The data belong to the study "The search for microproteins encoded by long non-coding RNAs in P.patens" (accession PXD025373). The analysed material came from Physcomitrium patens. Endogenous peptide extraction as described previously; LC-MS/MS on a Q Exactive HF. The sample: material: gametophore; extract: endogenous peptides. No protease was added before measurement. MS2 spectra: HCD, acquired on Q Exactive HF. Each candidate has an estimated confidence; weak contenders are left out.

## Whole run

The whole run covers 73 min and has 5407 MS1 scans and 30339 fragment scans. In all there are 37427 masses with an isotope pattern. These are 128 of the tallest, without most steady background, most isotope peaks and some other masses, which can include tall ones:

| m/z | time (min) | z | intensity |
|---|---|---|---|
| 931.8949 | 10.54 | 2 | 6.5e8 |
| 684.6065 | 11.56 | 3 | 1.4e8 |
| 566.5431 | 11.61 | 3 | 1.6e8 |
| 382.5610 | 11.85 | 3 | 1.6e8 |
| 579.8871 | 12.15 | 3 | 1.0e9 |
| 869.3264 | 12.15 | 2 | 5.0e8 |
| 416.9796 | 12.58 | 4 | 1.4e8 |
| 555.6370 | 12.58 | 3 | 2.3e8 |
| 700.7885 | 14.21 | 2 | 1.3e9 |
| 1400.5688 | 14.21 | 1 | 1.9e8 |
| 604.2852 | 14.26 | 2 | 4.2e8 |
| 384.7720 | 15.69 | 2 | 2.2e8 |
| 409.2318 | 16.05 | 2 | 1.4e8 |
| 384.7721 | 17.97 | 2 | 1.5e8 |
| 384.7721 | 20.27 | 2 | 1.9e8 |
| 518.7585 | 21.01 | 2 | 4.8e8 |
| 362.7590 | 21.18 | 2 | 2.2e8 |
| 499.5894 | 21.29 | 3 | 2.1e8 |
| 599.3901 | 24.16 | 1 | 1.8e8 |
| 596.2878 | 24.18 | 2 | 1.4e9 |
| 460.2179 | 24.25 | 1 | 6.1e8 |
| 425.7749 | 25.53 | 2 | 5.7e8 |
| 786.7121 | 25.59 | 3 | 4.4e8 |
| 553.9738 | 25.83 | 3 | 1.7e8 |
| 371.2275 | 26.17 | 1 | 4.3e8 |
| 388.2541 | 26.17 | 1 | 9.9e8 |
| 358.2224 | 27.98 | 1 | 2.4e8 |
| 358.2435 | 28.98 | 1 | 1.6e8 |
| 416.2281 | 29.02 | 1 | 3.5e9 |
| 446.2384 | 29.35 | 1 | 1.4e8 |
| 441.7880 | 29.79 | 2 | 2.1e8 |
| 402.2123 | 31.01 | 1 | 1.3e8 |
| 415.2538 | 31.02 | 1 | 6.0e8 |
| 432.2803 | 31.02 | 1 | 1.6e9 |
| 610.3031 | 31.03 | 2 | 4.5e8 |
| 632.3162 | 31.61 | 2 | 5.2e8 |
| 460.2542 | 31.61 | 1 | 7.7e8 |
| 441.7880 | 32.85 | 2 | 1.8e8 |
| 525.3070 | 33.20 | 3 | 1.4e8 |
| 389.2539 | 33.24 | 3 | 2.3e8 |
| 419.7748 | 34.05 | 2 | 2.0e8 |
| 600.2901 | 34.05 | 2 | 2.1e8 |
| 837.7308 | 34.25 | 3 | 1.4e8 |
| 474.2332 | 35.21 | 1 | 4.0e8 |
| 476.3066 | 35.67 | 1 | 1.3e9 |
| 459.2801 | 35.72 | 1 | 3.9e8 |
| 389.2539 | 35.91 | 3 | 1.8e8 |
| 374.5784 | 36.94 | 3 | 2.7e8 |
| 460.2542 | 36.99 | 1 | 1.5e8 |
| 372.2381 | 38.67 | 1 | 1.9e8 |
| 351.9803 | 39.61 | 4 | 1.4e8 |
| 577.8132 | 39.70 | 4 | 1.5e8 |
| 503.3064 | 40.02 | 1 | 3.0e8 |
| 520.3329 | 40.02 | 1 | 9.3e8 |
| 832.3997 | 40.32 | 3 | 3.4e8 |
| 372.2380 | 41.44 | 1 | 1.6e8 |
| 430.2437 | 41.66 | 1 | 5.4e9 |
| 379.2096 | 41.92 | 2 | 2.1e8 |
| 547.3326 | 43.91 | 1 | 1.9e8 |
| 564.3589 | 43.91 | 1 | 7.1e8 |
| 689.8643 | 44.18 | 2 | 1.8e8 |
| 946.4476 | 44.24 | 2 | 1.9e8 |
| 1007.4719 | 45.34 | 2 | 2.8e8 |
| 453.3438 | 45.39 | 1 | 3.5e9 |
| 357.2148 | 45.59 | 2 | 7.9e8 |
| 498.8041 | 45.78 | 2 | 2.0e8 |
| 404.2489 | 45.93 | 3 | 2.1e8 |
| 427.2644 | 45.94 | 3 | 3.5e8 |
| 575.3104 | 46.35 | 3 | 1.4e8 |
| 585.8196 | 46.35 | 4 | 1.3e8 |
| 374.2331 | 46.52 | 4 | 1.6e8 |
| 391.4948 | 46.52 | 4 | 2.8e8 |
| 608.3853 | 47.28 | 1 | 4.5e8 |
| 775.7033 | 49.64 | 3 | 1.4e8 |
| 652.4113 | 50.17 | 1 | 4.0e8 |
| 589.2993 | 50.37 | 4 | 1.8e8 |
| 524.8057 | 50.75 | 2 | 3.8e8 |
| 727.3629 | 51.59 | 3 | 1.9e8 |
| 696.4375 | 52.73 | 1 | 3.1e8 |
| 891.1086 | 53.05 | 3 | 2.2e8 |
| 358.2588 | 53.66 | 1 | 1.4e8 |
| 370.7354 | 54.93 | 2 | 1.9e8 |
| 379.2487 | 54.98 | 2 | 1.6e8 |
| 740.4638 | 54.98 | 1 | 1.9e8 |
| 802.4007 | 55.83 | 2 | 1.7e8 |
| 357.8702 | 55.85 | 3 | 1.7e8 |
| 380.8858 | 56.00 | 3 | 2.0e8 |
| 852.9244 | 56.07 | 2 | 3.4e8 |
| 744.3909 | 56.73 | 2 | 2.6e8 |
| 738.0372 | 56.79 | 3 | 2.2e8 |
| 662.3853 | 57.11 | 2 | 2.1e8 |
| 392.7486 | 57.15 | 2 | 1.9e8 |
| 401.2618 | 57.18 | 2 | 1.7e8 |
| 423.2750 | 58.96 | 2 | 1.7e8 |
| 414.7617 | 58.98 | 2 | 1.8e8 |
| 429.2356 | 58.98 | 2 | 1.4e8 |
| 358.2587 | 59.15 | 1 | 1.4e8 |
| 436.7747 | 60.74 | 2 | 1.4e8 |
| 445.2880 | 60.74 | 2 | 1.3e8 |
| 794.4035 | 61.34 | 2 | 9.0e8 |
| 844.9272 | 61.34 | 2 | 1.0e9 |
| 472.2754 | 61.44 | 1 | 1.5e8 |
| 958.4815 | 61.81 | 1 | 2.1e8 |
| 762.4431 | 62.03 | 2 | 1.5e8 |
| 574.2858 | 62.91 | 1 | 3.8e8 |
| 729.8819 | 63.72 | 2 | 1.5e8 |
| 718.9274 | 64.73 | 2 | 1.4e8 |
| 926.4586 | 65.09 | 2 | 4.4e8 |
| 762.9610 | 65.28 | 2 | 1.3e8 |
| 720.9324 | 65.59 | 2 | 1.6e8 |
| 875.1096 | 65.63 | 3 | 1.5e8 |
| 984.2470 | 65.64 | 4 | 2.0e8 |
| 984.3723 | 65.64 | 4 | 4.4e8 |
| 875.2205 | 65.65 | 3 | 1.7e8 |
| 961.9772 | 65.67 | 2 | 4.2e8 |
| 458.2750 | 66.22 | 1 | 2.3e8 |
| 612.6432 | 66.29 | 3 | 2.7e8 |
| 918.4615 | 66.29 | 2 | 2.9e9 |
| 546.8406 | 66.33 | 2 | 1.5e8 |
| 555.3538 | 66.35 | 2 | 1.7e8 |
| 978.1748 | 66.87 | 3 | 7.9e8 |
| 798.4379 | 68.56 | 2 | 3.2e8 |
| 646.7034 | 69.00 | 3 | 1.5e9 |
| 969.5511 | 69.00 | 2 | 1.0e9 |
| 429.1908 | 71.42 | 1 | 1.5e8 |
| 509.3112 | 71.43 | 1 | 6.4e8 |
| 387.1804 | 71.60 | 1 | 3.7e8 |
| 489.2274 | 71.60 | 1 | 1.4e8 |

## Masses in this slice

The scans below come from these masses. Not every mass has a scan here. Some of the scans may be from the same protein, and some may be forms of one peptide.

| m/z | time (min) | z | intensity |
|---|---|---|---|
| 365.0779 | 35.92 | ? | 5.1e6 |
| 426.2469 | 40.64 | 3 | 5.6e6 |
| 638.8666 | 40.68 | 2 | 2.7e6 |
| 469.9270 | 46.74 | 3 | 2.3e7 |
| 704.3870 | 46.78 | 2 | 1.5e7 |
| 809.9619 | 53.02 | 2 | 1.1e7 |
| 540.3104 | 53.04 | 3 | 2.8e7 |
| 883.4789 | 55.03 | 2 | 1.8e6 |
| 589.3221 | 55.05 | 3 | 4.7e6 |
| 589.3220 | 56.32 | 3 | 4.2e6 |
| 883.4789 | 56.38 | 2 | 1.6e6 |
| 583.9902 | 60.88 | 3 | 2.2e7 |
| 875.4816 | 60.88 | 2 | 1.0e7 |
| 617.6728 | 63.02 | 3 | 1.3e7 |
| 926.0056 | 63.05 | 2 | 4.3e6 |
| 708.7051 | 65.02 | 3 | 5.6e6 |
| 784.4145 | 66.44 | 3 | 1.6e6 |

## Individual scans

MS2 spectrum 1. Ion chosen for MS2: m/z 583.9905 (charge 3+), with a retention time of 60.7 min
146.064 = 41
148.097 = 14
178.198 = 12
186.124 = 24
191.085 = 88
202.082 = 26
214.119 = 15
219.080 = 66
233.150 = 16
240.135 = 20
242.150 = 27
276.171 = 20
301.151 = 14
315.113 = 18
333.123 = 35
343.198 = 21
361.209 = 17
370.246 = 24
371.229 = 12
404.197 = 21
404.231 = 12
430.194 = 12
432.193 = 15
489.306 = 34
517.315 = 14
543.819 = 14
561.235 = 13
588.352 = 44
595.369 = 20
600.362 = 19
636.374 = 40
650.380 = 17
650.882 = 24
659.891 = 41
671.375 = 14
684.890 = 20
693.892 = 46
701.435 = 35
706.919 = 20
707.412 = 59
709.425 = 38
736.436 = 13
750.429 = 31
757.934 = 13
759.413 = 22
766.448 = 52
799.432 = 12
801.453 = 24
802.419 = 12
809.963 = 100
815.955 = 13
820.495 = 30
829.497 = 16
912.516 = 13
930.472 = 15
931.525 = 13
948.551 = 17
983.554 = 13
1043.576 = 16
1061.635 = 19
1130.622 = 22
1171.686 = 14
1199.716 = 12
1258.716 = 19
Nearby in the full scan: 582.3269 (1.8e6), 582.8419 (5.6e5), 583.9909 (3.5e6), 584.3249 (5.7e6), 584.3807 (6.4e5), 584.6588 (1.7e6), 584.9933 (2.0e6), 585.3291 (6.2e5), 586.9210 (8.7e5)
Annotated peaks: 233.150 [y2 +IT]; 361.209 [y3 +Q]; 489.306 [y4 +K]; 636.374 [y5 +F]; 707.412 [y6 +A]; 820.495 [y7 +L]; 948.551 [y8 +Q]; 1061.635 [y9 +I]; 595.369 [y10 2+ +K]; 659.891 [y11 2+ +E]; 709.425 [y12 2+ +V]; 766.448 [y13 2+ +N]; 809.963 [y14 2+ +S]; 219.080 [b2 +MS]; 333.123 [b3 +N]; 432.193 [b4 +V]; 561.235 [b5 +E]; 802.419 [b7 +KI]; 930.472 [b8 +Q]; 759.413 [b13 2+]; 815.955 [b14 2+ +I]; 343.198 [y3-H2O]; 931.525 [y8-NH3]; 650.882 [y11-H2O 2+]; 757.934 [y13-NH3 2+]; 801.453 [y14-NH3 2+]; 315.113 [b3-H2O]; 191.085 [a2]; 404.197 [a4]; 186.124 [int(NV-CO)]; 202.082 [int(SN)]; 214.119 [int(NV)]; 242.150 [int(IQ)]; 276.171 [int(FK)]; 301.151 [int(SNV)]; 370.246 [int(KIQ)]; 371.229 [int(EKI)]; 404.231 [int(FKQ)]; 430.194 [int(SNVE)]; 517.315 [int(FKQI)]
Best hit: MSNVEKIQLAFKQIT
Confidence: 99%
Source protein: Uncharacterized protein (LOC112291799, A0A2K1JIX3)

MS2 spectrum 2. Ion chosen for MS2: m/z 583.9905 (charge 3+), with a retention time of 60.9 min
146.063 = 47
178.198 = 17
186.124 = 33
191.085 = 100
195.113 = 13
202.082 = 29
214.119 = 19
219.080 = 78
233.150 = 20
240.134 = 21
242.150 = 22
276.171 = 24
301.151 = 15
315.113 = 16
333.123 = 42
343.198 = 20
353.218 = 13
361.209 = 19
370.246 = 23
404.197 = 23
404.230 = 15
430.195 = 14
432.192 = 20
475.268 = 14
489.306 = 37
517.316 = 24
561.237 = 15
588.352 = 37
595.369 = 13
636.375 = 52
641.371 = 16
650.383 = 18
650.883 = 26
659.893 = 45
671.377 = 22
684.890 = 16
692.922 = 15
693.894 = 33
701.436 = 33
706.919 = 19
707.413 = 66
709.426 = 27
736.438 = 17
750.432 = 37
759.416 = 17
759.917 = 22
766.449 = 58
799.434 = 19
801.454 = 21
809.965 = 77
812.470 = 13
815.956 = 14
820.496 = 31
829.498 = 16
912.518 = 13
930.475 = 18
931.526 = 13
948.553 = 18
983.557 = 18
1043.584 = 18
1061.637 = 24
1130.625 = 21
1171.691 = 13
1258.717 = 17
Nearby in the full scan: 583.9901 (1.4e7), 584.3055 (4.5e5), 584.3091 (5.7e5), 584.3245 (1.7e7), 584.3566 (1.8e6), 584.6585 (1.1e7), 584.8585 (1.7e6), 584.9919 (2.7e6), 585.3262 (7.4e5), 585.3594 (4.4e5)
Same precursor as scan 1 and at about the same time. Shared peaks include scan 1's y7, y8, y9, y10 2+, y11 2+, y12 2+, y13 2+ and y14 2+.
Annotated peaks: 233.150 [y2 +IT]; 361.209 [y3 +Q]; 489.306 [y4 +K]; 636.375 [y5 +F]; 707.413 [y6 +A]; 820.496 [y7 +L]; 948.553 [y8 +Q]; 1061.637 [y9 +I]; 595.369 [y10 2+ +K]; 659.893 [y11 2+ +E]; 709.426 [y12 2+ +V]; 766.449 [y13 2+ +N]; 809.965 [y14 2+ +S]; 219.080 [b2 +MS]; 333.123 [b3 +N]; 432.192 [b4 +V]; 561.237 [b5 +E]; 930.475 [b8 +KIQ]; 759.416 [b13 2+]; 815.956 [b14 2+ +I]; 343.198 [y3-H2O]; 931.526 [y8-NH3]; 650.883 [y11-H2O 2+]; 801.454 [y14-NH3 2+]; 315.113 [b3-H2O]; 191.085 [a2]; 404.197 [a4]; 186.124 [int(NV-CO)]; 202.082 [int(SN)]; 214.119 [int(NV)]; 242.150 [int(IQ)]; 276.171 [int(FK)]; 301.151 [int(SNV)]; 370.246 [int(KIQ)]; 404.230 [int(FKQ)]; 430.195 [int(SNVE)]; 475.268 [int(AFKQ)]; 517.316 [int(FKQI)]; 759.917 [b13 2+ iso1]
Best hit: MSNVEKIQLAFKQIT
Confidence: 99%
Source protein: Uncharacterized protein (LOC112291799, A0A2K1JIX3)

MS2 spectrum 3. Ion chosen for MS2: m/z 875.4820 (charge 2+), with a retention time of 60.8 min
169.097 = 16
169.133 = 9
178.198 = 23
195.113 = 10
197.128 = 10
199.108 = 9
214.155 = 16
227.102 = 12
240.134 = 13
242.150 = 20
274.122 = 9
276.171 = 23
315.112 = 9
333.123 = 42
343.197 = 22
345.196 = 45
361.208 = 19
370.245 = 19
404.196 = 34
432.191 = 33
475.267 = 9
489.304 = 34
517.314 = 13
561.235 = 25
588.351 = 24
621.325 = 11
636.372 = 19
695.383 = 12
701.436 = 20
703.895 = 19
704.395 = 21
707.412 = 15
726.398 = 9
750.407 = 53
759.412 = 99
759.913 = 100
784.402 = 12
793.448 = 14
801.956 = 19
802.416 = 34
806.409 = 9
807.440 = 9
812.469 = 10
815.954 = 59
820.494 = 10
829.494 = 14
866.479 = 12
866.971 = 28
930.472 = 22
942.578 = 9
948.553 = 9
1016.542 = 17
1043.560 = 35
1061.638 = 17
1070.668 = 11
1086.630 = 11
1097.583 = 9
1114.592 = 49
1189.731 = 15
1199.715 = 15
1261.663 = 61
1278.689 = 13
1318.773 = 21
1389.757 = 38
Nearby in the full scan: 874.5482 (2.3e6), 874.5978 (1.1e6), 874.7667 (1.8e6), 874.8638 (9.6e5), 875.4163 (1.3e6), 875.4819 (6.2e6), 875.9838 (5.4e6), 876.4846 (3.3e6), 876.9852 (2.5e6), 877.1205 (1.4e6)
Same neutral mass as scan 1, in a different charge state and at about the same time. Recurring here: scan 1's b14 2+, y3, y4, y5, y6, y7, y8 and y9.
Annotated peaks: 361.208 [y3 +QIT]; 489.304 [y4 +K]; 636.372 [y5 +F]; 707.412 [y6 +A]; 820.494 [y7 +L]; 948.553 [y8 +Q]; 1061.638 [y9 +I]; 1189.731 [y10 +K]; 1318.773 [y11 +E]; 333.123 [b3 +MSN]; 432.191 [b4 +V]; 561.235 [b5 +E]; 802.416 [b7 +KI]; 930.472 [b8 +Q]; 1043.560 [b9 +L]; 1114.592 [b10 +A]; 1261.663 [b11 +F]; 1389.757 [b12 +K]; 695.383 [b12 2+]; 759.412 [b13 2+ +Q]; 815.954 [b14 2+ +I]; 343.197 [y3-H2O]; 315.112 [b3-H2O]; 784.402 [b7-H2O]; 750.407 [b13-H2O 2+]; 807.440 [b14-NH3 2+]; 404.196 [a4]; 866.479 [precursor-H2O 2+]; 866.971 [precursor-NH3 2+]; 214.155 [int(IQ-CO)]; 242.150 [int(IQ)]; 276.171 [int(FK)]; 370.245 [int(KIQ)]; 475.267 [int(AFKQ)]; 517.314 [int(FKQI)]; 759.913 [b13 2+ iso1]
Best hit: MSNVEKIQLAFKQIT
Confidence: 99%
Source protein: Uncharacterized protein (LOC112291799, A0A2K1JIX3)

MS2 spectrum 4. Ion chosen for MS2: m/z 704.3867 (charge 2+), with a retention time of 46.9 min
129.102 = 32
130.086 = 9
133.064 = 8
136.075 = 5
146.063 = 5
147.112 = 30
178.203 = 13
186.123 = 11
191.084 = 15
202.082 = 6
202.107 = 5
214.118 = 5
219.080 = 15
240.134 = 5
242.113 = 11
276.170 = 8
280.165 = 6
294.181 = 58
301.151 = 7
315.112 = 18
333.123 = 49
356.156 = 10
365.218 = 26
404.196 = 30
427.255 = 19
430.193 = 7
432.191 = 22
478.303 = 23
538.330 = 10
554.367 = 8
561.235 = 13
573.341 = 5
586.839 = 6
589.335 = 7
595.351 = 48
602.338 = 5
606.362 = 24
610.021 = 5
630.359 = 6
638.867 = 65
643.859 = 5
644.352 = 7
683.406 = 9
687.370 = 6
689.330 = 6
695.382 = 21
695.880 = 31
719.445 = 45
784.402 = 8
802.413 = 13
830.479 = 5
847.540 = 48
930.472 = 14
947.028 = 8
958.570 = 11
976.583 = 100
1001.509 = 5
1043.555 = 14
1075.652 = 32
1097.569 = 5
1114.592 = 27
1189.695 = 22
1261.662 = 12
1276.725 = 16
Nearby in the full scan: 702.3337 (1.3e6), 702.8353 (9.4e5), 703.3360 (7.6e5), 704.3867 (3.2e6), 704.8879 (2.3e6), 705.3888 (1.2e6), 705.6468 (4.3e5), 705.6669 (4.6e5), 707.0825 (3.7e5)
Against scan 3, this peptide measures about 342.19 Da lighter. Recurring here: scan 3's b3, b4, b5, b7, b8, b9, b10 and b11. Shifted by that mass: scan 3's y4 to 147.112 (y1 here), y5 to 294.181 (y2 here), y6 to 365.218 (y3 here), y7 to 478.303 (y4 here), y8 to 606.362 (y5 here).
Annotated peaks: 147.112 [y1 +K]; 294.181 [y2 +F]; 365.218 [y3 +A]; 478.303 [y4 +L]; 606.362 [y5 +Q]; 719.445 [y6 +I]; 847.540 [y7 +K]; 976.583 [y8 +E]; 1075.652 [y9 +V]; 538.330 [y9 2+]; 1189.695 [y10 +N]; 595.351 [y10 2+]; 1276.725 [y11 +S]; 638.867 [y11 2+]; 219.080 [b2 +MS]; 333.123 [b3 +N]; 432.191 [b4 +V]; 561.235 [b5 +E]; 689.330 [b6 +K]; 802.413 [b7 +I]; 930.472 [b8 +Q]; 1043.555 [b9 +L]; 1114.592 [b10 +A]; 1261.662 [b11 +F]; 129.102 [y1-H2O]; 130.086 [y1-NH3]; 276.170 [y2-H2O]; 589.335 [y5-NH3]; 958.570 [y8-H2O]; 586.839 [y10-NH3 2+]; 630.359 [y11-NH3 2+]; 315.112 [b3-H2O]; 784.402 [b7-H2O]; 1097.569 [b10-NH3]; 191.084 [a2]; 404.196 [a4]; 695.382 [precursor-H2O 2+]; 695.880 [precursor-NH3 2+]; 186.123 [int(NV-CO)]; 202.082 [int(SN)]; 214.118 [int(NV)]; 301.151 [int(SNV)]; 430.193 [int(SNVE)]
Best hit: MSNVEKIQLAFK
Confidence: 99%
Source protein: Uncharacterized protein (LOC112291799, A0A2K1JIX3)

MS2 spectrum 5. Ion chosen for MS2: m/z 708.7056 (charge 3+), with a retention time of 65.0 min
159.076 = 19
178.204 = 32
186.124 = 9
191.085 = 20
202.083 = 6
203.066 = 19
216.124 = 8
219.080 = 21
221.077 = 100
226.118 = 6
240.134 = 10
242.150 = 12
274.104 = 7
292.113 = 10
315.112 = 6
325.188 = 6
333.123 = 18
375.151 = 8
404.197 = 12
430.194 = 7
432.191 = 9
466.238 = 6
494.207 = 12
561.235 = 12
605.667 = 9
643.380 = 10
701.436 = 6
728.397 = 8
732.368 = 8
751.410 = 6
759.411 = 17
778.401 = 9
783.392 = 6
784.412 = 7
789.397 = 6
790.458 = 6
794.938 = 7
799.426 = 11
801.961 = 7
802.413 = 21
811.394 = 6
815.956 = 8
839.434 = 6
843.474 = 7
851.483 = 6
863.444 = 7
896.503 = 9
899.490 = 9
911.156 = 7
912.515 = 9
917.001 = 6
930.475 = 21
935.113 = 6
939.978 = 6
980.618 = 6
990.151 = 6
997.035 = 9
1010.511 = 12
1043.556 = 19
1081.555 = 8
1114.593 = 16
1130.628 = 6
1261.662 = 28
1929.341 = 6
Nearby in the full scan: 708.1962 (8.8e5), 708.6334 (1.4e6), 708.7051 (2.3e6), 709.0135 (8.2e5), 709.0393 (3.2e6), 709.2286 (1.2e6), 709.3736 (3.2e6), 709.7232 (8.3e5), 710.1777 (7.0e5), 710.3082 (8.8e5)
Relative to scan 1, the neutral mass is about 374.15 Da heavier. The peaks in common include that scan's b2, b3, b4, b5, b7, b8, b13 2+ and b14 2+. Moved by the same mass, divided by the ion's charge: that scan's y4 to 863.444 (y8 here), y5 to 1010.511 (y9 here), y6 to 1081.555 (y10 here), y12 2+ to 896.503 (y16 2+ here), y14 2+ to 997.035 (y18 2+ here).
Annotated peaks: 221.077 [y2 +SD]; 292.113 [y3 +A]; 494.207 [y5 +TT]; 863.444 [y8 +KQI]; 1010.511 [y9 +F]; 1081.555 [y10 +A]; 896.503 [y16 2+]; 997.035 [y18 2+ +SN]; 219.080 [b2 +MS]; 333.123 [b3 +N]; 432.191 [b4 +V]; 561.235 [b5 +E]; 802.413 [b7 +KI]; 930.475 [b8 +Q]; 1043.556 [b9 +L]; 1114.593 [b10 +A]; 1261.662 [b11 +F]; 759.411 [b13 2+ +KQ]; 815.956 [b14 2+ +I]; 917.001 [b16 2+ +TT]; 203.066 [y2-H2O]; 274.104 [y3-H2O]; 375.151 [y4-H2O]; 315.112 [b3-H2O]; 191.085 [a2]; 404.197 [a4]; 159.076 [int(AS)]; 202.083 [int(SN)]; 242.150 [int(IQ)]; 430.194 [int(SNVE)]
Best hit: MSNVEKIQLAFKQITTASD
Confidence: 99%
Source protein: Uncharacterized protein (LOC112291799, A0A2K1JIX3)

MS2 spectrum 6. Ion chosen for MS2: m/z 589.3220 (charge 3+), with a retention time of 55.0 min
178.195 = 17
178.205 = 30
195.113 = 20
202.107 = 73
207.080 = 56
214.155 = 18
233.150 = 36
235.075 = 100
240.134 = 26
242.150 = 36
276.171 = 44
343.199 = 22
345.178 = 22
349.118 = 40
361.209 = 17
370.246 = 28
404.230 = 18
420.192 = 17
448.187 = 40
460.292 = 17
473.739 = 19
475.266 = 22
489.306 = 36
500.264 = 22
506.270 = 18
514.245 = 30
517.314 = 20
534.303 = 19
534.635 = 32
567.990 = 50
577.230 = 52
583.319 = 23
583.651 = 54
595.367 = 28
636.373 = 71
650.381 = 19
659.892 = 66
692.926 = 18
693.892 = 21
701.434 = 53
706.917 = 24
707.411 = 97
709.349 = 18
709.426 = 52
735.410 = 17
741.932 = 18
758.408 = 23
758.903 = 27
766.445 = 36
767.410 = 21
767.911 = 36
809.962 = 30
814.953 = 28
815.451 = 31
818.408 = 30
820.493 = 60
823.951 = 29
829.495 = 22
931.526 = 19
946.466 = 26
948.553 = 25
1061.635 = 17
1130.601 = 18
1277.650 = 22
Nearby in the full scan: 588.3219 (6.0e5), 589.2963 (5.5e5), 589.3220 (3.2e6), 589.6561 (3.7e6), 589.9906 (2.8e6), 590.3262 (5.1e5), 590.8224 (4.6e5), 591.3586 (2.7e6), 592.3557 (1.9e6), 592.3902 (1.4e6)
Relative to scan 1, this peptide measures about 15.99 Da heavier. The peaks in common include scan 1's y7, y8, y9, y10 2+, y11 2+, y12 2+, y13 2+ and y14 2+. Moved by the same mass: scan 1's b2 to 235.075, b3 to 349.118, b4 to 448.187, b5 to 577.230, b7 to 818.408.
Annotated peaks: 233.150 [y2 +IT]; 361.209 [y3 +Q]; 489.306 [y4 +K]; 636.373 [y5 +F]; 707.411 [y6 +A]; 820.493 [y7 +L]; 948.553 [y8 +Q]; 1061.635 [y9 +I]; 595.367 [y10 2+ +K]; 659.892 [y11 2+ +E]; 709.426 [y12 2+ +V]; 766.445 [y13 2+ +N]; 809.962 [y14 2+ +S]; 235.075 [b2 +M[Oxidation]S]; 349.118 [b3 +N]; 448.187 [b4 +V]; 577.230 [b5 +E]; 818.408 [b7 +KI]; 946.466 [b8 +Q]; 473.739 [b8 2+]; 1277.650 [b11 +LAF]; 767.410 [b13 2+ +KQ]; 823.951 [b14 2+ +I]; 343.199 [y3-H2O]; 931.526 [y8-NH3]; 758.408 [b13-H2O 2+]; 758.903 [b13-NH3 2+]; 814.953 [b14-H2O 2+]; 207.080 [a2]; 420.192 [a4]; 567.990 [precursor-CH4SO 3+]; 583.319 [precursor-H2O 3+]; 583.651 [precursor-NH3 3+]; 214.155 [int(IQ-CO)]; 242.150 [int(IQ)]; 276.171 [int(FK)]; 370.246 [int(KIQ)]; 404.230 [int(FKQ)]; 460.292 [int(LAFK)]; 475.266 [int(AFKQ)]; 517.314 [int(FKQI)]; 767.911 [b13 2+ iso1]; 815.451 [b14-H2O 2+ iso1]
Best hit: M[Oxidation]SNVEKIQLAFKQIT
Confidence: 99%
Source protein: Uncharacterized protein (LOC112291799, A0A2K1JIX3)

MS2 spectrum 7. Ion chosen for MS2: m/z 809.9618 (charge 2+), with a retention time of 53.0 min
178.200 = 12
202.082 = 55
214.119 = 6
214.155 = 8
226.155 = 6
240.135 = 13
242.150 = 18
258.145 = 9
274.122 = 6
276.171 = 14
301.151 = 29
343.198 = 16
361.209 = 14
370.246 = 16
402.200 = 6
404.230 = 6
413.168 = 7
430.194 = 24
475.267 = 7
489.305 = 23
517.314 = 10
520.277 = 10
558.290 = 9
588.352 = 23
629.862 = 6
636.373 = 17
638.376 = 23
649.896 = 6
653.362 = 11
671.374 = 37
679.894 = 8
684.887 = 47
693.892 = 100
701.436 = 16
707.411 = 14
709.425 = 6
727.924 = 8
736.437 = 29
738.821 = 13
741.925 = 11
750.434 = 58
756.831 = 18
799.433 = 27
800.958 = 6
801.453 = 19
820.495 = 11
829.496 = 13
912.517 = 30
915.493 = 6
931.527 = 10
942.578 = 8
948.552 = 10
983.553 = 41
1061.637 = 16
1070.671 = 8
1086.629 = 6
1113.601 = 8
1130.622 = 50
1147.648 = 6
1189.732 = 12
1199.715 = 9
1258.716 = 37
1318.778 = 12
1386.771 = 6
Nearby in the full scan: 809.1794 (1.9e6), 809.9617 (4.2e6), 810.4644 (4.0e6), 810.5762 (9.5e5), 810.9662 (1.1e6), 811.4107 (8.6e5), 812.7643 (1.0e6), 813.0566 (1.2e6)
Against scan 3, the neutral mass is about 131.04 Da lighter. The peaks in common include scan 3's y4, y5, y6, y7, y8, y9, y10 and y11. Shifted by that mass: scan 3's b3 to 202.082 (b2 here), b4 to 301.151 (b3 here), b5 to 430.194 (b4 here), b7 to 671.374 (b6 here), b8 to 799.433 (b7 here).
Annotated peaks: 361.209 [y3 +QIT]; 489.305 [y4 +K]; 636.373 [y5 +F]; 707.411 [y6 +A]; 820.495 [y7 +L]; 948.552 [y8 +Q]; 1061.637 [y9 +I]; 1189.732 [y10 +K]; 1318.778 [y11 +E]; 709.425 [y12 2+ +V]; 202.082 [b2 +SN]; 301.151 [b3 +V]; 430.194 [b4 +E]; 558.290 [b5 +K]; 671.374 [b6 +I]; 799.433 [b7 +Q]; 912.517 [b8 +L]; 983.553 [b9 +A]; 1130.622 [b10 +F]; 1258.716 [b11 +K]; 629.862 [b11 2+]; 1386.771 [b12 +Q]; 693.892 [b12 2+]; 750.434 [b13 2+ +I]; 343.198 [y3-H2O]; 931.527 [y8-NH3]; 413.168 [b4-NH3]; 653.362 [b6-H2O]; 1113.601 [b10-NH3]; 684.887 [b12-H2O 2+]; 741.925 [b13-NH3 2+]; 402.200 [a4]; 800.958 [precursor-H2O 2+]; 801.453 [precursor-NH3 2+]; 214.119 [int(NV)]; 214.155 [int(IQ-CO)]; 240.135 [int(EK-H2O)]; 242.150 [int(IQ)]; 258.145 [int(EK)]; 276.171 [int(FK)]; 370.246 [int(KIQ)]; 404.230 [int(FKQ)]; 475.267 [int(AFKQ)]; 517.314 [int(FKQI)]
Best hit: SNVEKIQLAFKQIT
Confidence: 99%
Source protein: Uncharacterized protein (LOC112291799, A0A2K1JIX3)

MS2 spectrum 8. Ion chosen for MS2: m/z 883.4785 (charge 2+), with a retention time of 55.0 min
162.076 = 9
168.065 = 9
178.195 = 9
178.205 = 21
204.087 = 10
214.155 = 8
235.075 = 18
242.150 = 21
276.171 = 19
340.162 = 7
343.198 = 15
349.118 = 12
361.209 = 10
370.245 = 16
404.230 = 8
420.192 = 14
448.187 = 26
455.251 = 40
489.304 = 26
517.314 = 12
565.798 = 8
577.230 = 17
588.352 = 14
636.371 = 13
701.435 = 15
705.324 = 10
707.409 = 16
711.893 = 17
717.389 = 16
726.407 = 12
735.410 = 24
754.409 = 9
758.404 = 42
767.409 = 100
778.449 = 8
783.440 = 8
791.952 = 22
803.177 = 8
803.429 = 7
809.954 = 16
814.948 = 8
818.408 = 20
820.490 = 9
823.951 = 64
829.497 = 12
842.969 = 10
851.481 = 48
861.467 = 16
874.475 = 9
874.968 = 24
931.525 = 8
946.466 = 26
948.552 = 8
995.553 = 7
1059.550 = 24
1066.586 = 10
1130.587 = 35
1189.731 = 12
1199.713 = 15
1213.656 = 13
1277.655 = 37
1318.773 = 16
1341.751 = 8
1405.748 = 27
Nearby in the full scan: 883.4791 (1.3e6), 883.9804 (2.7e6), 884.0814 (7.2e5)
The same neutral mass as scan 6, in a different charge state and at about the same time. Shared peaks include scan 6's b14 2+, y3, y4, y5, y6, y7, y8 and y14 2+.
Annotated peaks: 361.209 [y3 +QIT]; 489.304 [y4 +K]; 636.371 [y5 +F]; 707.409 [y6 +A]; 820.490 [y7 +L]; 948.552 [y8 +Q]; 1189.731 [y10 +KI]; 1318.773 [y11 +E]; 809.954 [y14 2+ +SNV]; 235.075 [b2 +M[Oxidation]S]; 349.118 [b3 +N]; 448.187 [b4 +V]; 577.230 [b5 +E]; 705.324 [b6 +K]; 818.408 [b7 +I]; 946.466 [b8 +Q]; 1059.550 [b9 +L]; 1130.587 [b10 +A]; 565.798 [b10 2+]; 1277.655 [b11 +F]; 1405.748 [b12 +K]; 767.409 [b13 2+ +Q]; 823.951 [b14 2+ +I]; 343.198 [y3-H2O]; 931.525 [y8-NH3]; 754.409 [b7-CH4SO]; 995.553 [b9-CH4SO]; 1066.586 [b10-CH4SO]; 1213.656 [b11-CH4SO]; 1341.751 [b12-CH4SO]; 758.404 [b13-H2O 2+]; 814.948 [b14-H2O 2+]; 420.192 [a4]; 851.481 [precursor-CH4SO 2+]; 874.475 [precursor-H2O 2+]; 874.968 [precursor-NH3 2+]; 214.155 [int(IQ-CO)]; 242.150 [int(IQ)]; 276.171 [int(FK)]; 370.245 [int(KIQ)]; 404.230 [int(FKQ)]; 517.314 [int(FKQI)]
Best hit: M[Oxidation]SNVEKIQLAFKQIT
Confidence: 99%
Source protein: Uncharacterized protein (LOC112291799, A0A2K1JIX3)

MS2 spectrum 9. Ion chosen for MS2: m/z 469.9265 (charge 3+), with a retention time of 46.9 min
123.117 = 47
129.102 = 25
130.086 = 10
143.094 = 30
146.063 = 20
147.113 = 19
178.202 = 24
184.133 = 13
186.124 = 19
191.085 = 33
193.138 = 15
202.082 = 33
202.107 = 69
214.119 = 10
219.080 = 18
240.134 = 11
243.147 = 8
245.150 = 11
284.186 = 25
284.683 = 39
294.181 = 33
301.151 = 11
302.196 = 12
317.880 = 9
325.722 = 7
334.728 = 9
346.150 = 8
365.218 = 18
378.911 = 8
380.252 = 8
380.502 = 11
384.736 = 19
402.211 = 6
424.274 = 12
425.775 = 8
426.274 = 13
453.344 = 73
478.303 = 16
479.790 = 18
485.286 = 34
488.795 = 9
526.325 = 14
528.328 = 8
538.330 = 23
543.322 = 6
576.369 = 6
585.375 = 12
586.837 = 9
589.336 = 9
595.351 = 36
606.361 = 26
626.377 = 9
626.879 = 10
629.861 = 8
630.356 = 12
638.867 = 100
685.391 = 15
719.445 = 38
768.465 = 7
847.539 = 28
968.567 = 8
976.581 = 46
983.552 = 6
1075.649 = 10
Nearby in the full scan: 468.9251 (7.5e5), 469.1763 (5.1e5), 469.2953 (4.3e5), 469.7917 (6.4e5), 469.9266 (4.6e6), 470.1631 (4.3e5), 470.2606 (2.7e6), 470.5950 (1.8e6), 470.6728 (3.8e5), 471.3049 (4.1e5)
The same neutral mass as scan 4, in a different charge state and at about the same time. Shared peaks include that scan's y5, y6, y7, y8, y9, y9 2+, y10 2+ and y11 2+.
Annotated peaks: 147.113 [y1 +K]; 294.181 [y2 +F]; 365.218 [y3 +A]; 478.303 [y4 +L]; 606.361 [y5 +Q]; 719.445 [y6 +I]; 847.539 [y7 +K]; 424.274 [y7 2+]; 976.581 [y8 +E]; 488.795 [y8 2+]; 1075.649 [y9 +V]; 538.330 [y9 2+]; 595.351 [y10 2+ +N]; 638.867 [y11 2+ +S]; 219.080 [b2 +MS]; 129.102 [y1-H2O]; 130.086 [y1-NH3]; 589.336 [y5-NH3]; 479.790 [y8-H2O 2+]; 586.837 [y10-NH3 2+]; 629.861 [y11-H2O 2+]; 630.356 [y11-NH3 2+]; 191.085 [a2]; 186.124 [int(NV-CO)]; 202.082 [int(SN)]; 214.119 [int(NV)]; 301.151 [int(SNV)]; 426.274 [int(IQLA)]
Best hit: MSNVEKIQLAFK
Confidence: 99%
Source protein: Uncharacterized protein (LOC112291799, A0A2K1JIX3)

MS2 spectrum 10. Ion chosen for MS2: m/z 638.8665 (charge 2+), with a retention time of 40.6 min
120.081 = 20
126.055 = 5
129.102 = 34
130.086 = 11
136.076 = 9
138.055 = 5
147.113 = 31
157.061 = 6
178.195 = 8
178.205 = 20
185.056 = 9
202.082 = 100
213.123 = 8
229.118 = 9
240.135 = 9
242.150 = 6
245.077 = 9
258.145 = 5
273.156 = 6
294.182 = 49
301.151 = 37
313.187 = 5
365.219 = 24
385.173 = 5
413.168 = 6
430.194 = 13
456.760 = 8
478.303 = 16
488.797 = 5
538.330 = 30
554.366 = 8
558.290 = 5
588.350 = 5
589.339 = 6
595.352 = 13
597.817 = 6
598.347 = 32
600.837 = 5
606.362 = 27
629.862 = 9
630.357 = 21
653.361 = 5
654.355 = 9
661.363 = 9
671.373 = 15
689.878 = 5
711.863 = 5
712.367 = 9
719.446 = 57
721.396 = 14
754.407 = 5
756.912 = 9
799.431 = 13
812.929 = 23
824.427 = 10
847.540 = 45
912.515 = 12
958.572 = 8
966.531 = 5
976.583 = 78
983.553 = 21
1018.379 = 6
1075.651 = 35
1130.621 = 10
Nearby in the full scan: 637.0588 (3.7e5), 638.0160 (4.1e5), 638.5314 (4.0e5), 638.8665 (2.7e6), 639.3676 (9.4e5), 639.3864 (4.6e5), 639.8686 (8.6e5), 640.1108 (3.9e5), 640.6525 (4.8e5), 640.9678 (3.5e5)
Relative to scan 9, the neutral mass is about 131.04 Da lighter. The peaks in common include scan 9's y5, y6, y7, y8, y8 2+, y9, y9 2+ and y10 2+.
Annotated peaks: 147.113 [y1 +K]; 294.182 [y2 +F]; 365.219 [y3 +A]; 478.303 [y4 +L]; 606.362 [y5 +Q]; 719.446 [y6 +I]; 847.540 [y7 +K]; 976.583 [y8 +E]; 488.797 [y8 2+]; 1075.651 [y9 +V]; 538.330 [y9 2+]; 595.352 [y10 2+ +N]; 202.082 [b2 +SN]; 301.151 [b3 +V]; 430.194 [b4 +E]; 558.290 [b5 +K]; 671.373 [b6 +I]; 799.431 [b7 +Q]; 912.515 [b8 +L]; 456.760 [b8 2+]; 983.553 [b9 +A]; 1130.621 [b10 +F]; 129.102 [y1-H2O]; 130.086 [y1-NH3]; 589.339 [y5-NH3]; 958.572 [y8-H2O]; 185.056 [b2-NH3]; 413.168 [b4-NH3]; 653.361 [b6-H2O]; 966.531 [b9-NH3]; 273.156 [a3]; 629.862 [precursor-H2O 2+]; 630.357 [precursor-NH3 2+]; 229.118 [int(VE)]; 240.135 [int(EK-H2O)]; 242.150 [int(IQ)]; 258.145 [int(EK)]; 313.187 [int(QLA)]; 120.081 [F immonium]
Best hit: SNVEKIQLAFK
Confidence: 99%
Source protein: Uncharacterized protein (LOC112291799, A0A2K1JIX3)

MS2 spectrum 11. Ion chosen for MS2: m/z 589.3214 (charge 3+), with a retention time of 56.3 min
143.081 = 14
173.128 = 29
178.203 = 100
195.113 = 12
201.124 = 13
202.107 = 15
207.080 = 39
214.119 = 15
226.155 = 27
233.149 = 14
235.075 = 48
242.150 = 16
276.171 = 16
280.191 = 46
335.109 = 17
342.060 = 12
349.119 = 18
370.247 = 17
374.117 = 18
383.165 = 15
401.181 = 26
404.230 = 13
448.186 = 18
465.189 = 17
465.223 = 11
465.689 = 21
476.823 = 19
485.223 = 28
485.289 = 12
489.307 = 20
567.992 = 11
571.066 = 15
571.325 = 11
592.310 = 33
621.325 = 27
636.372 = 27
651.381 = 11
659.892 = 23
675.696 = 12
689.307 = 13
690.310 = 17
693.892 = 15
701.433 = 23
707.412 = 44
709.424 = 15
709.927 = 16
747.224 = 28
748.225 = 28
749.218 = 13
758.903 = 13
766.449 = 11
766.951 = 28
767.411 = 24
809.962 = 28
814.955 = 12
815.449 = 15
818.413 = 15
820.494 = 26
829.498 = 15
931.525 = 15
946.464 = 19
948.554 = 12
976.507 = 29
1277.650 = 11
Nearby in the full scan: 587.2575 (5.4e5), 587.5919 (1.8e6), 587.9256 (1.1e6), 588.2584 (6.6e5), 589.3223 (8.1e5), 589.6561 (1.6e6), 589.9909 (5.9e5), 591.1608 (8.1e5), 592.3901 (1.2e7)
The same neutral mass as scan 8, at another charge. Recurring here: that scan's b11, b13 2+, y4, y5, y6, y7, y8 and y14 2+.
Annotated peaks: 233.149 [y2 +IT]; 489.307 [y4 +KQ]; 636.372 [y5 +F]; 707.412 [y6 +A]; 820.494 [y7 +L]; 948.554 [y8 +Q]; 659.892 [y11 2+ +EKI]; 709.424 [y12 2+ +V]; 766.449 [y13 2+ +N]; 809.962 [y14 2+ +S]; 235.075 [b2 +M[Oxidation]S]; 349.119 [b3 +N]; 448.186 [b4 +V]; 818.413 [b7 +EKI]; 946.464 [b8 +Q]; 1277.650 [b11 +LAF]; 767.411 [b13 2+ +KQ]; 931.525 [y8-NH3]; 651.381 [y11-NH3 2+]; 465.223 [b8-NH3 2+]; 758.903 [b13-NH3 2+]; 814.955 [b14-H2O 2+]; 815.449 [b14-NH3 2+]; 207.080 [a2]; 567.992 [precursor-CH4SO 3+]; 370.247 [int(KIQ)]; 404.230 [int(FKQ)]; 709.927 [y12 2+ iso1]
Best hit: M[Oxidation]SNVEKIQLAFKQIT
Confidence: 99%
Source protein: Uncharacterized protein (LOC112291799, A0A2K1JIX3)

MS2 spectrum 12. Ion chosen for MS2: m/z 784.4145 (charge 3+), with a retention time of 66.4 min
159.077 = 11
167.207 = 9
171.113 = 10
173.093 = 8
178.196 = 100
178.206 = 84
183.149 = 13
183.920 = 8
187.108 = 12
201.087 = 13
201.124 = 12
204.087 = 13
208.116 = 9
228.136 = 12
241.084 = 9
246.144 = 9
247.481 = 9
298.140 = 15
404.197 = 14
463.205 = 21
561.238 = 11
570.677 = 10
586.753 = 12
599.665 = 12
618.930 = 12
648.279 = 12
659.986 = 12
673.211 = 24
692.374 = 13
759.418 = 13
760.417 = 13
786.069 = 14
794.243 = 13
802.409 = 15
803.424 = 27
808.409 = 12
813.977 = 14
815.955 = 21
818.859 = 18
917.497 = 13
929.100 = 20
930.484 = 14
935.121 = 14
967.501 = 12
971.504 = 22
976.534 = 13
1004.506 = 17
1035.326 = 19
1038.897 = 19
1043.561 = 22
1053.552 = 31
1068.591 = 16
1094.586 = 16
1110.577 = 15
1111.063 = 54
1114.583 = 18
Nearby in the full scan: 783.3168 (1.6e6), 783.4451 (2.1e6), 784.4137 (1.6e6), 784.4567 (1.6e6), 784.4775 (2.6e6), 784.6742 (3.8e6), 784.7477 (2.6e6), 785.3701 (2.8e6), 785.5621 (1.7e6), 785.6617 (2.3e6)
Compared with scan 5, the neutral mass is about 227.13 Da heavier. Shared peaks include that scan's b5, b7, b8, b9, b10, b13 2+ and b14 2+.
Annotated peaks: 246.144 [y2 +NL]; 561.238 [b5]; 802.409 [b7 +KI]; 930.484 [b8 +Q]; 1043.561 [b9 +L]; 1114.583 [b10 +A]; 759.418 [b13 2+ +FKQ]; 815.955 [b14 2+ +I]; 1053.552 [b19 2+]; 1110.577 [b20 2+ +N]; 228.136 [y2-H2O]
Best hit: MSNVEKIQLAFKQITTASDNL
Confidence: 90%
Source protein: Uncharacterized protein (LOC112291799, A0A2K1JIX3)

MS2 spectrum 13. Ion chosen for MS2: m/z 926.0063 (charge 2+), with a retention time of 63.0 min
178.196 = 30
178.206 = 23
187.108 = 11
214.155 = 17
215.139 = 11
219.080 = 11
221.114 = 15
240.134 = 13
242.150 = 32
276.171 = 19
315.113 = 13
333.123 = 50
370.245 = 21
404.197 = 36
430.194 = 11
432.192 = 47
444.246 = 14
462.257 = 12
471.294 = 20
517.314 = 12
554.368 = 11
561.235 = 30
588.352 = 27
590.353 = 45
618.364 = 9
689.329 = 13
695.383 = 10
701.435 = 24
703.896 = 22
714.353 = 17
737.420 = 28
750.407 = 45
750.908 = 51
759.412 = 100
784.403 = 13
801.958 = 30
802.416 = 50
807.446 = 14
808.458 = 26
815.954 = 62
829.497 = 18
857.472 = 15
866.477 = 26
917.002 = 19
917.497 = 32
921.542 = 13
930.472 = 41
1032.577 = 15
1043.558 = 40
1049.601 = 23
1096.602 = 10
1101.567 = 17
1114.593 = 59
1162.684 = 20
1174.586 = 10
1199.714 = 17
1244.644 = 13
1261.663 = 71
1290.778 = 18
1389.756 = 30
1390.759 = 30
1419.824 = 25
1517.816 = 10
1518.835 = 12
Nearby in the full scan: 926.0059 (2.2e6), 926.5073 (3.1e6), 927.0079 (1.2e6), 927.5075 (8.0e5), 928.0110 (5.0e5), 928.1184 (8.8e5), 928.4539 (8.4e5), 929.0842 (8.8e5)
Against scan 1, the neutral mass is about 101.05 Da heavier. The peaks in common include that scan's b2, b3, b4, b5, b7, b8, b13 2+ and b14 2+. Shifted by that mass: scan 1's y3 to 462.257 (y4 here), y4 to 590.353 (y5 here), y5 to 737.420 (y6 here), y6 to 808.458 (y7 here), y7 to 921.542 (y8 here).
Annotated peaks: 221.114 [y2 +TT]; 462.257 [y4 +QI]; 590.353 [y5 +K]; 737.420 [y6 +F]; 808.458 [y7 +A]; 921.542 [y8 +L]; 1049.601 [y9 +Q]; 1162.684 [y10 +I]; 1290.778 [y11 +K]; 1419.824 [y12 +E]; 219.080 [b2 +MS]; 333.123 [b3 +N]; 432.192 [b4 +V]; 561.235 [b5 +E]; 689.329 [b6 +K]; 802.416 [b7 +I]; 930.472 [b8 +Q]; 1043.558 [b9 +L]; 1114.593 [b10 +A]; 1261.663 [b11 +F]; 1389.756 [b12 +K]; 695.383 [b12 2+]; 1517.816 [b13 +Q]; 759.412 [b13 2+]; 815.954 [b14 2+ +I]; 866.477 [b15 2+ +T]; 444.246 [y4-H2O]; 1032.577 [y9-NH3]; 315.113 [b3-H2O]; 784.403 [b7-H2O]; 1244.644 [b11-NH3]; 750.407 [b13-H2O 2+]; 807.446 [b14-NH3 2+]; 857.472 [b15-H2O 2+]; 404.197 [a4]; 917.002 [precursor-H2O 2+]; 917.497 [precursor-NH3 2+]; 214.155 [int(IQ-CO)]; 215.139 [int(IT)]; 242.150 [int(IQ)]; 276.171 [int(FK)]; 370.245 [int(KIQ)]; 430.194 [int(SNVE)]; 471.294 [int(KQIT)]; 517.314 [int(FKQI)]; 750.908 [b13-H2O 2+ iso1]; 1390.759 [b12 iso1]
Best hit: MSNVEKIQLAFKQITT
Confidence: 99%
Source protein: Uncharacterized protein (LOC112291799, A0A2K1JIX3)

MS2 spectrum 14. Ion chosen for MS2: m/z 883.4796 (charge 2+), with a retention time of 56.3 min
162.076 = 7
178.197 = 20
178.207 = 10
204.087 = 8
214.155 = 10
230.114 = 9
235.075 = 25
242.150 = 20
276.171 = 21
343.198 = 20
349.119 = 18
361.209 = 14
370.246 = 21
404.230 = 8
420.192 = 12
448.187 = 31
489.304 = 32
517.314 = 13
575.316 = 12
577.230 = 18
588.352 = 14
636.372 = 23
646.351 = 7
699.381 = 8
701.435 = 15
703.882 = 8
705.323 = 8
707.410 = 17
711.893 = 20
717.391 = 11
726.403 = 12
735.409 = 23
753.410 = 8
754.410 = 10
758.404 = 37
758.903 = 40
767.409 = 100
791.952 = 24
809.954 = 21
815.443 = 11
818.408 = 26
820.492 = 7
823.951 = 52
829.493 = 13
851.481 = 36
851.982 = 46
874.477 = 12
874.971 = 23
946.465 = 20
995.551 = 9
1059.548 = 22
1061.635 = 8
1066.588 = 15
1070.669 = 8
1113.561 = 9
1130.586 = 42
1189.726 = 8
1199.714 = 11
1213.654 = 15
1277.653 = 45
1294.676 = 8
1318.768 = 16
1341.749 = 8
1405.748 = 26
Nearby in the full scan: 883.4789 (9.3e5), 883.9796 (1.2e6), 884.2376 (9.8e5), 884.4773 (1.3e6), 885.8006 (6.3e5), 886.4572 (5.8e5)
The same neutral mass as scan 6, in a different charge state. The peaks in common include scan 6's b14 2+, y3, y4, y5, y6, y7, y9 and y14 2+.
Annotated peaks: 361.209 [y3 +QIT]; 489.304 [y4 +K]; 636.372 [y5 +F]; 707.410 [y6 +A]; 820.492 [y7 +L]; 1061.635 [y9 +IQ]; 1189.726 [y10 +K]; 1318.768 [y11 +E]; 809.954 [y14 2+ +SNV]; 235.075 [b2 +M[Oxidation]S]; 349.119 [b3 +N]; 448.187 [b4 +V]; 577.230 [b5 +E]; 705.323 [b6 +K]; 818.408 [b7 +I]; 946.465 [b8 +Q]; 1059.548 [b9 +L]; 1130.586 [b10 +A]; 1277.653 [b11 +F]; 1405.748 [b12 +K]; 767.409 [b13 2+ +Q]; 823.951 [b14 2+ +I]; 343.198 [y3-H2O]; 754.410 [b7-CH4SO]; 995.551 [b9-CH4SO]; 1066.588 [b10-CH4SO]; 1113.561 [b10-NH3]; 1213.654 [b11-CH4SO]; 1341.749 [b12-CH4SO]; 758.404 [b13-H2O 2+]; 758.903 [b13-NH3 2+]; 815.443 [b14-NH3 2+]; 420.192 [a4]; 851.481 [precursor-CH4SO 2+]; 874.477 [precursor-H2O 2+]; 874.971 [precursor-NH3 2+]; 214.155 [int(IQ-CO)]; 242.150 [int(IQ)]; 276.171 [int(FK)]; 370.246 [int(KIQ)]; 404.230 [int(FKQ)]; 517.314 [int(FKQI)]; 851.982 [precursor-CH4SO 2+ iso1]
Best hit: M[Oxidation]SNVEKIQLAFKQIT
Confidence: 99%
Source protein: Uncharacterized protein (LOC112291799, A0A2K1JIX3)

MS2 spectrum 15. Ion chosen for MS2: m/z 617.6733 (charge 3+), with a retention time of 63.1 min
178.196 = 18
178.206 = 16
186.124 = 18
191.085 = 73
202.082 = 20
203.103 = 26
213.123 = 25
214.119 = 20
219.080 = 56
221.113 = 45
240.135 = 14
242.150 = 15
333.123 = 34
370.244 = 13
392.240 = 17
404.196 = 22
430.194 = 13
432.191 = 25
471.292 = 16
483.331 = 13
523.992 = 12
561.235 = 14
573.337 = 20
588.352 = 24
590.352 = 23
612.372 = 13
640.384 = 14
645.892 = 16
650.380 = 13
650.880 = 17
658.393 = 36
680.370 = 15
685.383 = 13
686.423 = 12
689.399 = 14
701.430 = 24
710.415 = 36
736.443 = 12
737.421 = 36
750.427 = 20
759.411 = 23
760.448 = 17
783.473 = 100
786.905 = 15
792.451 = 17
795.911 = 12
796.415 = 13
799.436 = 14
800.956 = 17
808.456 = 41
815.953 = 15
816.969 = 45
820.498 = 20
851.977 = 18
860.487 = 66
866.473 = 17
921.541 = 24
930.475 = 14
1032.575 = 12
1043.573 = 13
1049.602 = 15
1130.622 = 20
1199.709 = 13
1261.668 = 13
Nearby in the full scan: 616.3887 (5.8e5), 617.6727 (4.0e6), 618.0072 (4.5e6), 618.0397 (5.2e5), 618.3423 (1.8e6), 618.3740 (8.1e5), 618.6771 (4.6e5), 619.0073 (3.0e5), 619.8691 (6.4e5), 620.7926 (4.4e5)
The same neutral mass as scan 13, in a different charge state and at about the same time. Recurring here: scan 13's b14 2+, b15 2+, y2, y5, y6, y7, y8 and y9.
Annotated peaks: 221.113 [y2 +TT]; 590.352 [y5 +KQI]; 737.421 [y6 +F]; 808.456 [y7 +A]; 921.541 [y8 +L]; 1049.602 [y9 +Q]; 645.892 [y11 2+ +KI]; 710.415 [y12 2+ +E]; 816.969 [y14 2+ +NV]; 860.487 [y15 2+ +S]; 219.080 [b2 +MS]; 333.123 [b3 +N]; 432.191 [b4 +V]; 561.235 [b5 +E]; 930.475 [b8 +KIQ]; 1261.668 [b11 +LAF]; 759.411 [b13 2+ +KQ]; 815.953 [b14 2+ +I]; 866.473 [b15 2+ +T]; 203.103 [y2-H2O]; 1032.575 [y9-NH3]; 573.337 [y10-NH3 2+]; 851.977 [y15-NH3 2+]; 191.085 [a2]; 404.196 [a4]; 186.124 [int(NV-CO)]; 202.082 [int(SN)]; 214.119 [int(NV)]; 242.150 [int(IQ)]; 370.244 [int(KIQ)]; 430.194 [int(SNVE)]; 471.292 [int(KQIT)]; 483.331 [int(KIQL)]
Best hit: MSNVEKIQLAFKQITT
Confidence: 99%
Source protein: Uncharacterized protein (LOC112291799, A0A2K1JIX3)

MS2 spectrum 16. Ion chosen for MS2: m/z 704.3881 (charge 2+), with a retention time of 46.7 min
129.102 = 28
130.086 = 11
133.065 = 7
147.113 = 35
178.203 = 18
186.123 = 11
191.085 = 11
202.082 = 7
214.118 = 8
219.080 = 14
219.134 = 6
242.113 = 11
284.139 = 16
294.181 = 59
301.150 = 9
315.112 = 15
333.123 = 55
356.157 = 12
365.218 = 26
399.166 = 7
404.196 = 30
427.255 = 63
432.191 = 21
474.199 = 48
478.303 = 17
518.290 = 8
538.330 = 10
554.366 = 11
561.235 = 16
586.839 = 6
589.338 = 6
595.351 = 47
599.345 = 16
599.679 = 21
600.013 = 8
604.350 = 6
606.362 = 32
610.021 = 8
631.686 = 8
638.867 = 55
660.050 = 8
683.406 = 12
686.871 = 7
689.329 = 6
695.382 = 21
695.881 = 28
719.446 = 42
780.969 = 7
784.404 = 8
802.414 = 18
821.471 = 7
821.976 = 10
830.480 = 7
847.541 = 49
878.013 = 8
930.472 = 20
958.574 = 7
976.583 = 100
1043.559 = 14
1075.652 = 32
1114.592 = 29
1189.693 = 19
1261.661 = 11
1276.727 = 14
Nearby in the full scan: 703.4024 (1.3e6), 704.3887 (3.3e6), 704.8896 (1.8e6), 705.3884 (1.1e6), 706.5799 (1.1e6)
The same precursor as scan 4 and at about the same time. Shared peaks include scan 4's y7, y8, y9, y9 2+, y10, y10 2+, y11 and y11 2+.
Annotated peaks: 147.113 [y1 +K]; 294.181 [y2 +F]; 365.218 [y3 +A]; 478.303 [y4 +L]; 606.362 [y5 +Q]; 719.446 [y6 +I]; 847.541 [y7 +K]; 976.583 [y8 +E]; 1075.652 [y9 +V]; 538.330 [y9 2+]; 1189.693 [y10 +N]; 595.351 [y10 2+]; 1276.727 [y11 +S]; 638.867 [y11 2+]; 219.080 [b2 +MS]; 333.123 [b3 +N]; 432.191 [b4 +V]; 561.235 [b5 +E]; 689.329 [b6 +K]; 802.414 [b7 +I]; 930.472 [b8 +Q]; 1043.559 [b9 +L]; 1114.592 [b10 +A]; 1261.661 [b11 +F]; 129.102 [y1-H2O]; 130.086 [y1-NH3]; 589.338 [y5-NH3]; 958.574 [y8-H2O]; 586.839 [y10-NH3 2+]; 315.112 [b3-H2O]; 784.404 [b7-H2O]; 191.085 [a2]; 404.196 [a4]; 695.382 [precursor-H2O 2+]; 695.881 [precursor-NH3 2+]; 186.123 [int(NV-CO)]; 202.082 [int(SN)]; 214.118 [int(NV)]; 301.150 [int(SNV)]
Best hit: MSNVEKIQLAFK
Confidence: 99%
Source protein: Uncharacterized protein (LOC112291799, A0A2K1JIX3)

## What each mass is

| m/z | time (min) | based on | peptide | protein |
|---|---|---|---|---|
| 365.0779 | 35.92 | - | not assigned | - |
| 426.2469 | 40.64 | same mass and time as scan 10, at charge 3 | SNVEKIQLAFK | Uncharacterized protein (A0A2K1JIX3) |
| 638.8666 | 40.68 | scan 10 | SNVEKIQLAFK | Uncharacterized protein (A0A2K1JIX3) |
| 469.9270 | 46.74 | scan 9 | MSNVEKIQLAFK | Uncharacterized protein (A0A2K1JIX3) |
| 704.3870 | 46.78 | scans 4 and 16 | MSNVEKIQLAFK | Uncharacterized protein (A0A2K1JIX3) |
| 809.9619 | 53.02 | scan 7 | SNVEKIQLAFKQIT | Uncharacterized protein (A0A2K1JIX3) |
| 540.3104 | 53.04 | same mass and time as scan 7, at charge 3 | SNVEKIQLAFKQIT | Uncharacterized protein (A0A2K1JIX3) |
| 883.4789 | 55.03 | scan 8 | M[Oxidation]SNVEKIQLAFKQIT | Uncharacterized protein (A0A2K1JIX3) |
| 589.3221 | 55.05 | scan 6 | M[Oxidation]SNVEKIQLAFKQIT | Uncharacterized protein (A0A2K1JIX3) |
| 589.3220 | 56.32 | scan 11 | M[Oxidation]SNVEKIQLAFKQIT | Uncharacterized protein (A0A2K1JIX3) |
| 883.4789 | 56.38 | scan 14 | M[Oxidation]SNVEKIQLAFKQIT | Uncharacterized protein (A0A2K1JIX3) |
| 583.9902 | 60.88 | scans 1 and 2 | MSNVEKIQLAFKQIT | Uncharacterized protein (A0A2K1JIX3) |
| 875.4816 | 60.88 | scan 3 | MSNVEKIQLAFKQIT | Uncharacterized protein (A0A2K1JIX3) |
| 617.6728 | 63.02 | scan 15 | MSNVEKIQLAFKQITT | Uncharacterized protein (A0A2K1JIX3) |
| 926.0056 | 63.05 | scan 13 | MSNVEKIQLAFKQITT | Uncharacterized protein (A0A2K1JIX3) |
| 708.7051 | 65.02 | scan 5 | MSNVEKIQLAFKQITTASD | Uncharacterized protein (A0A2K1JIX3) |
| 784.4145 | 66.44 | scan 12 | MSNVEKIQLAFKQITTASDNL | Uncharacterized protein (A0A2K1JIX3) |

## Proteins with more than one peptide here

- Scans 1, 2, 3, 4, 5, 6, 7, 8, 9, 10, 11, 12, 13, 14, 15 and 16: 7 peptides of Uncharacterized protein (LOC112291799, A0A2K1JIX3). These scans cover residues 25-45 of its 543 residues.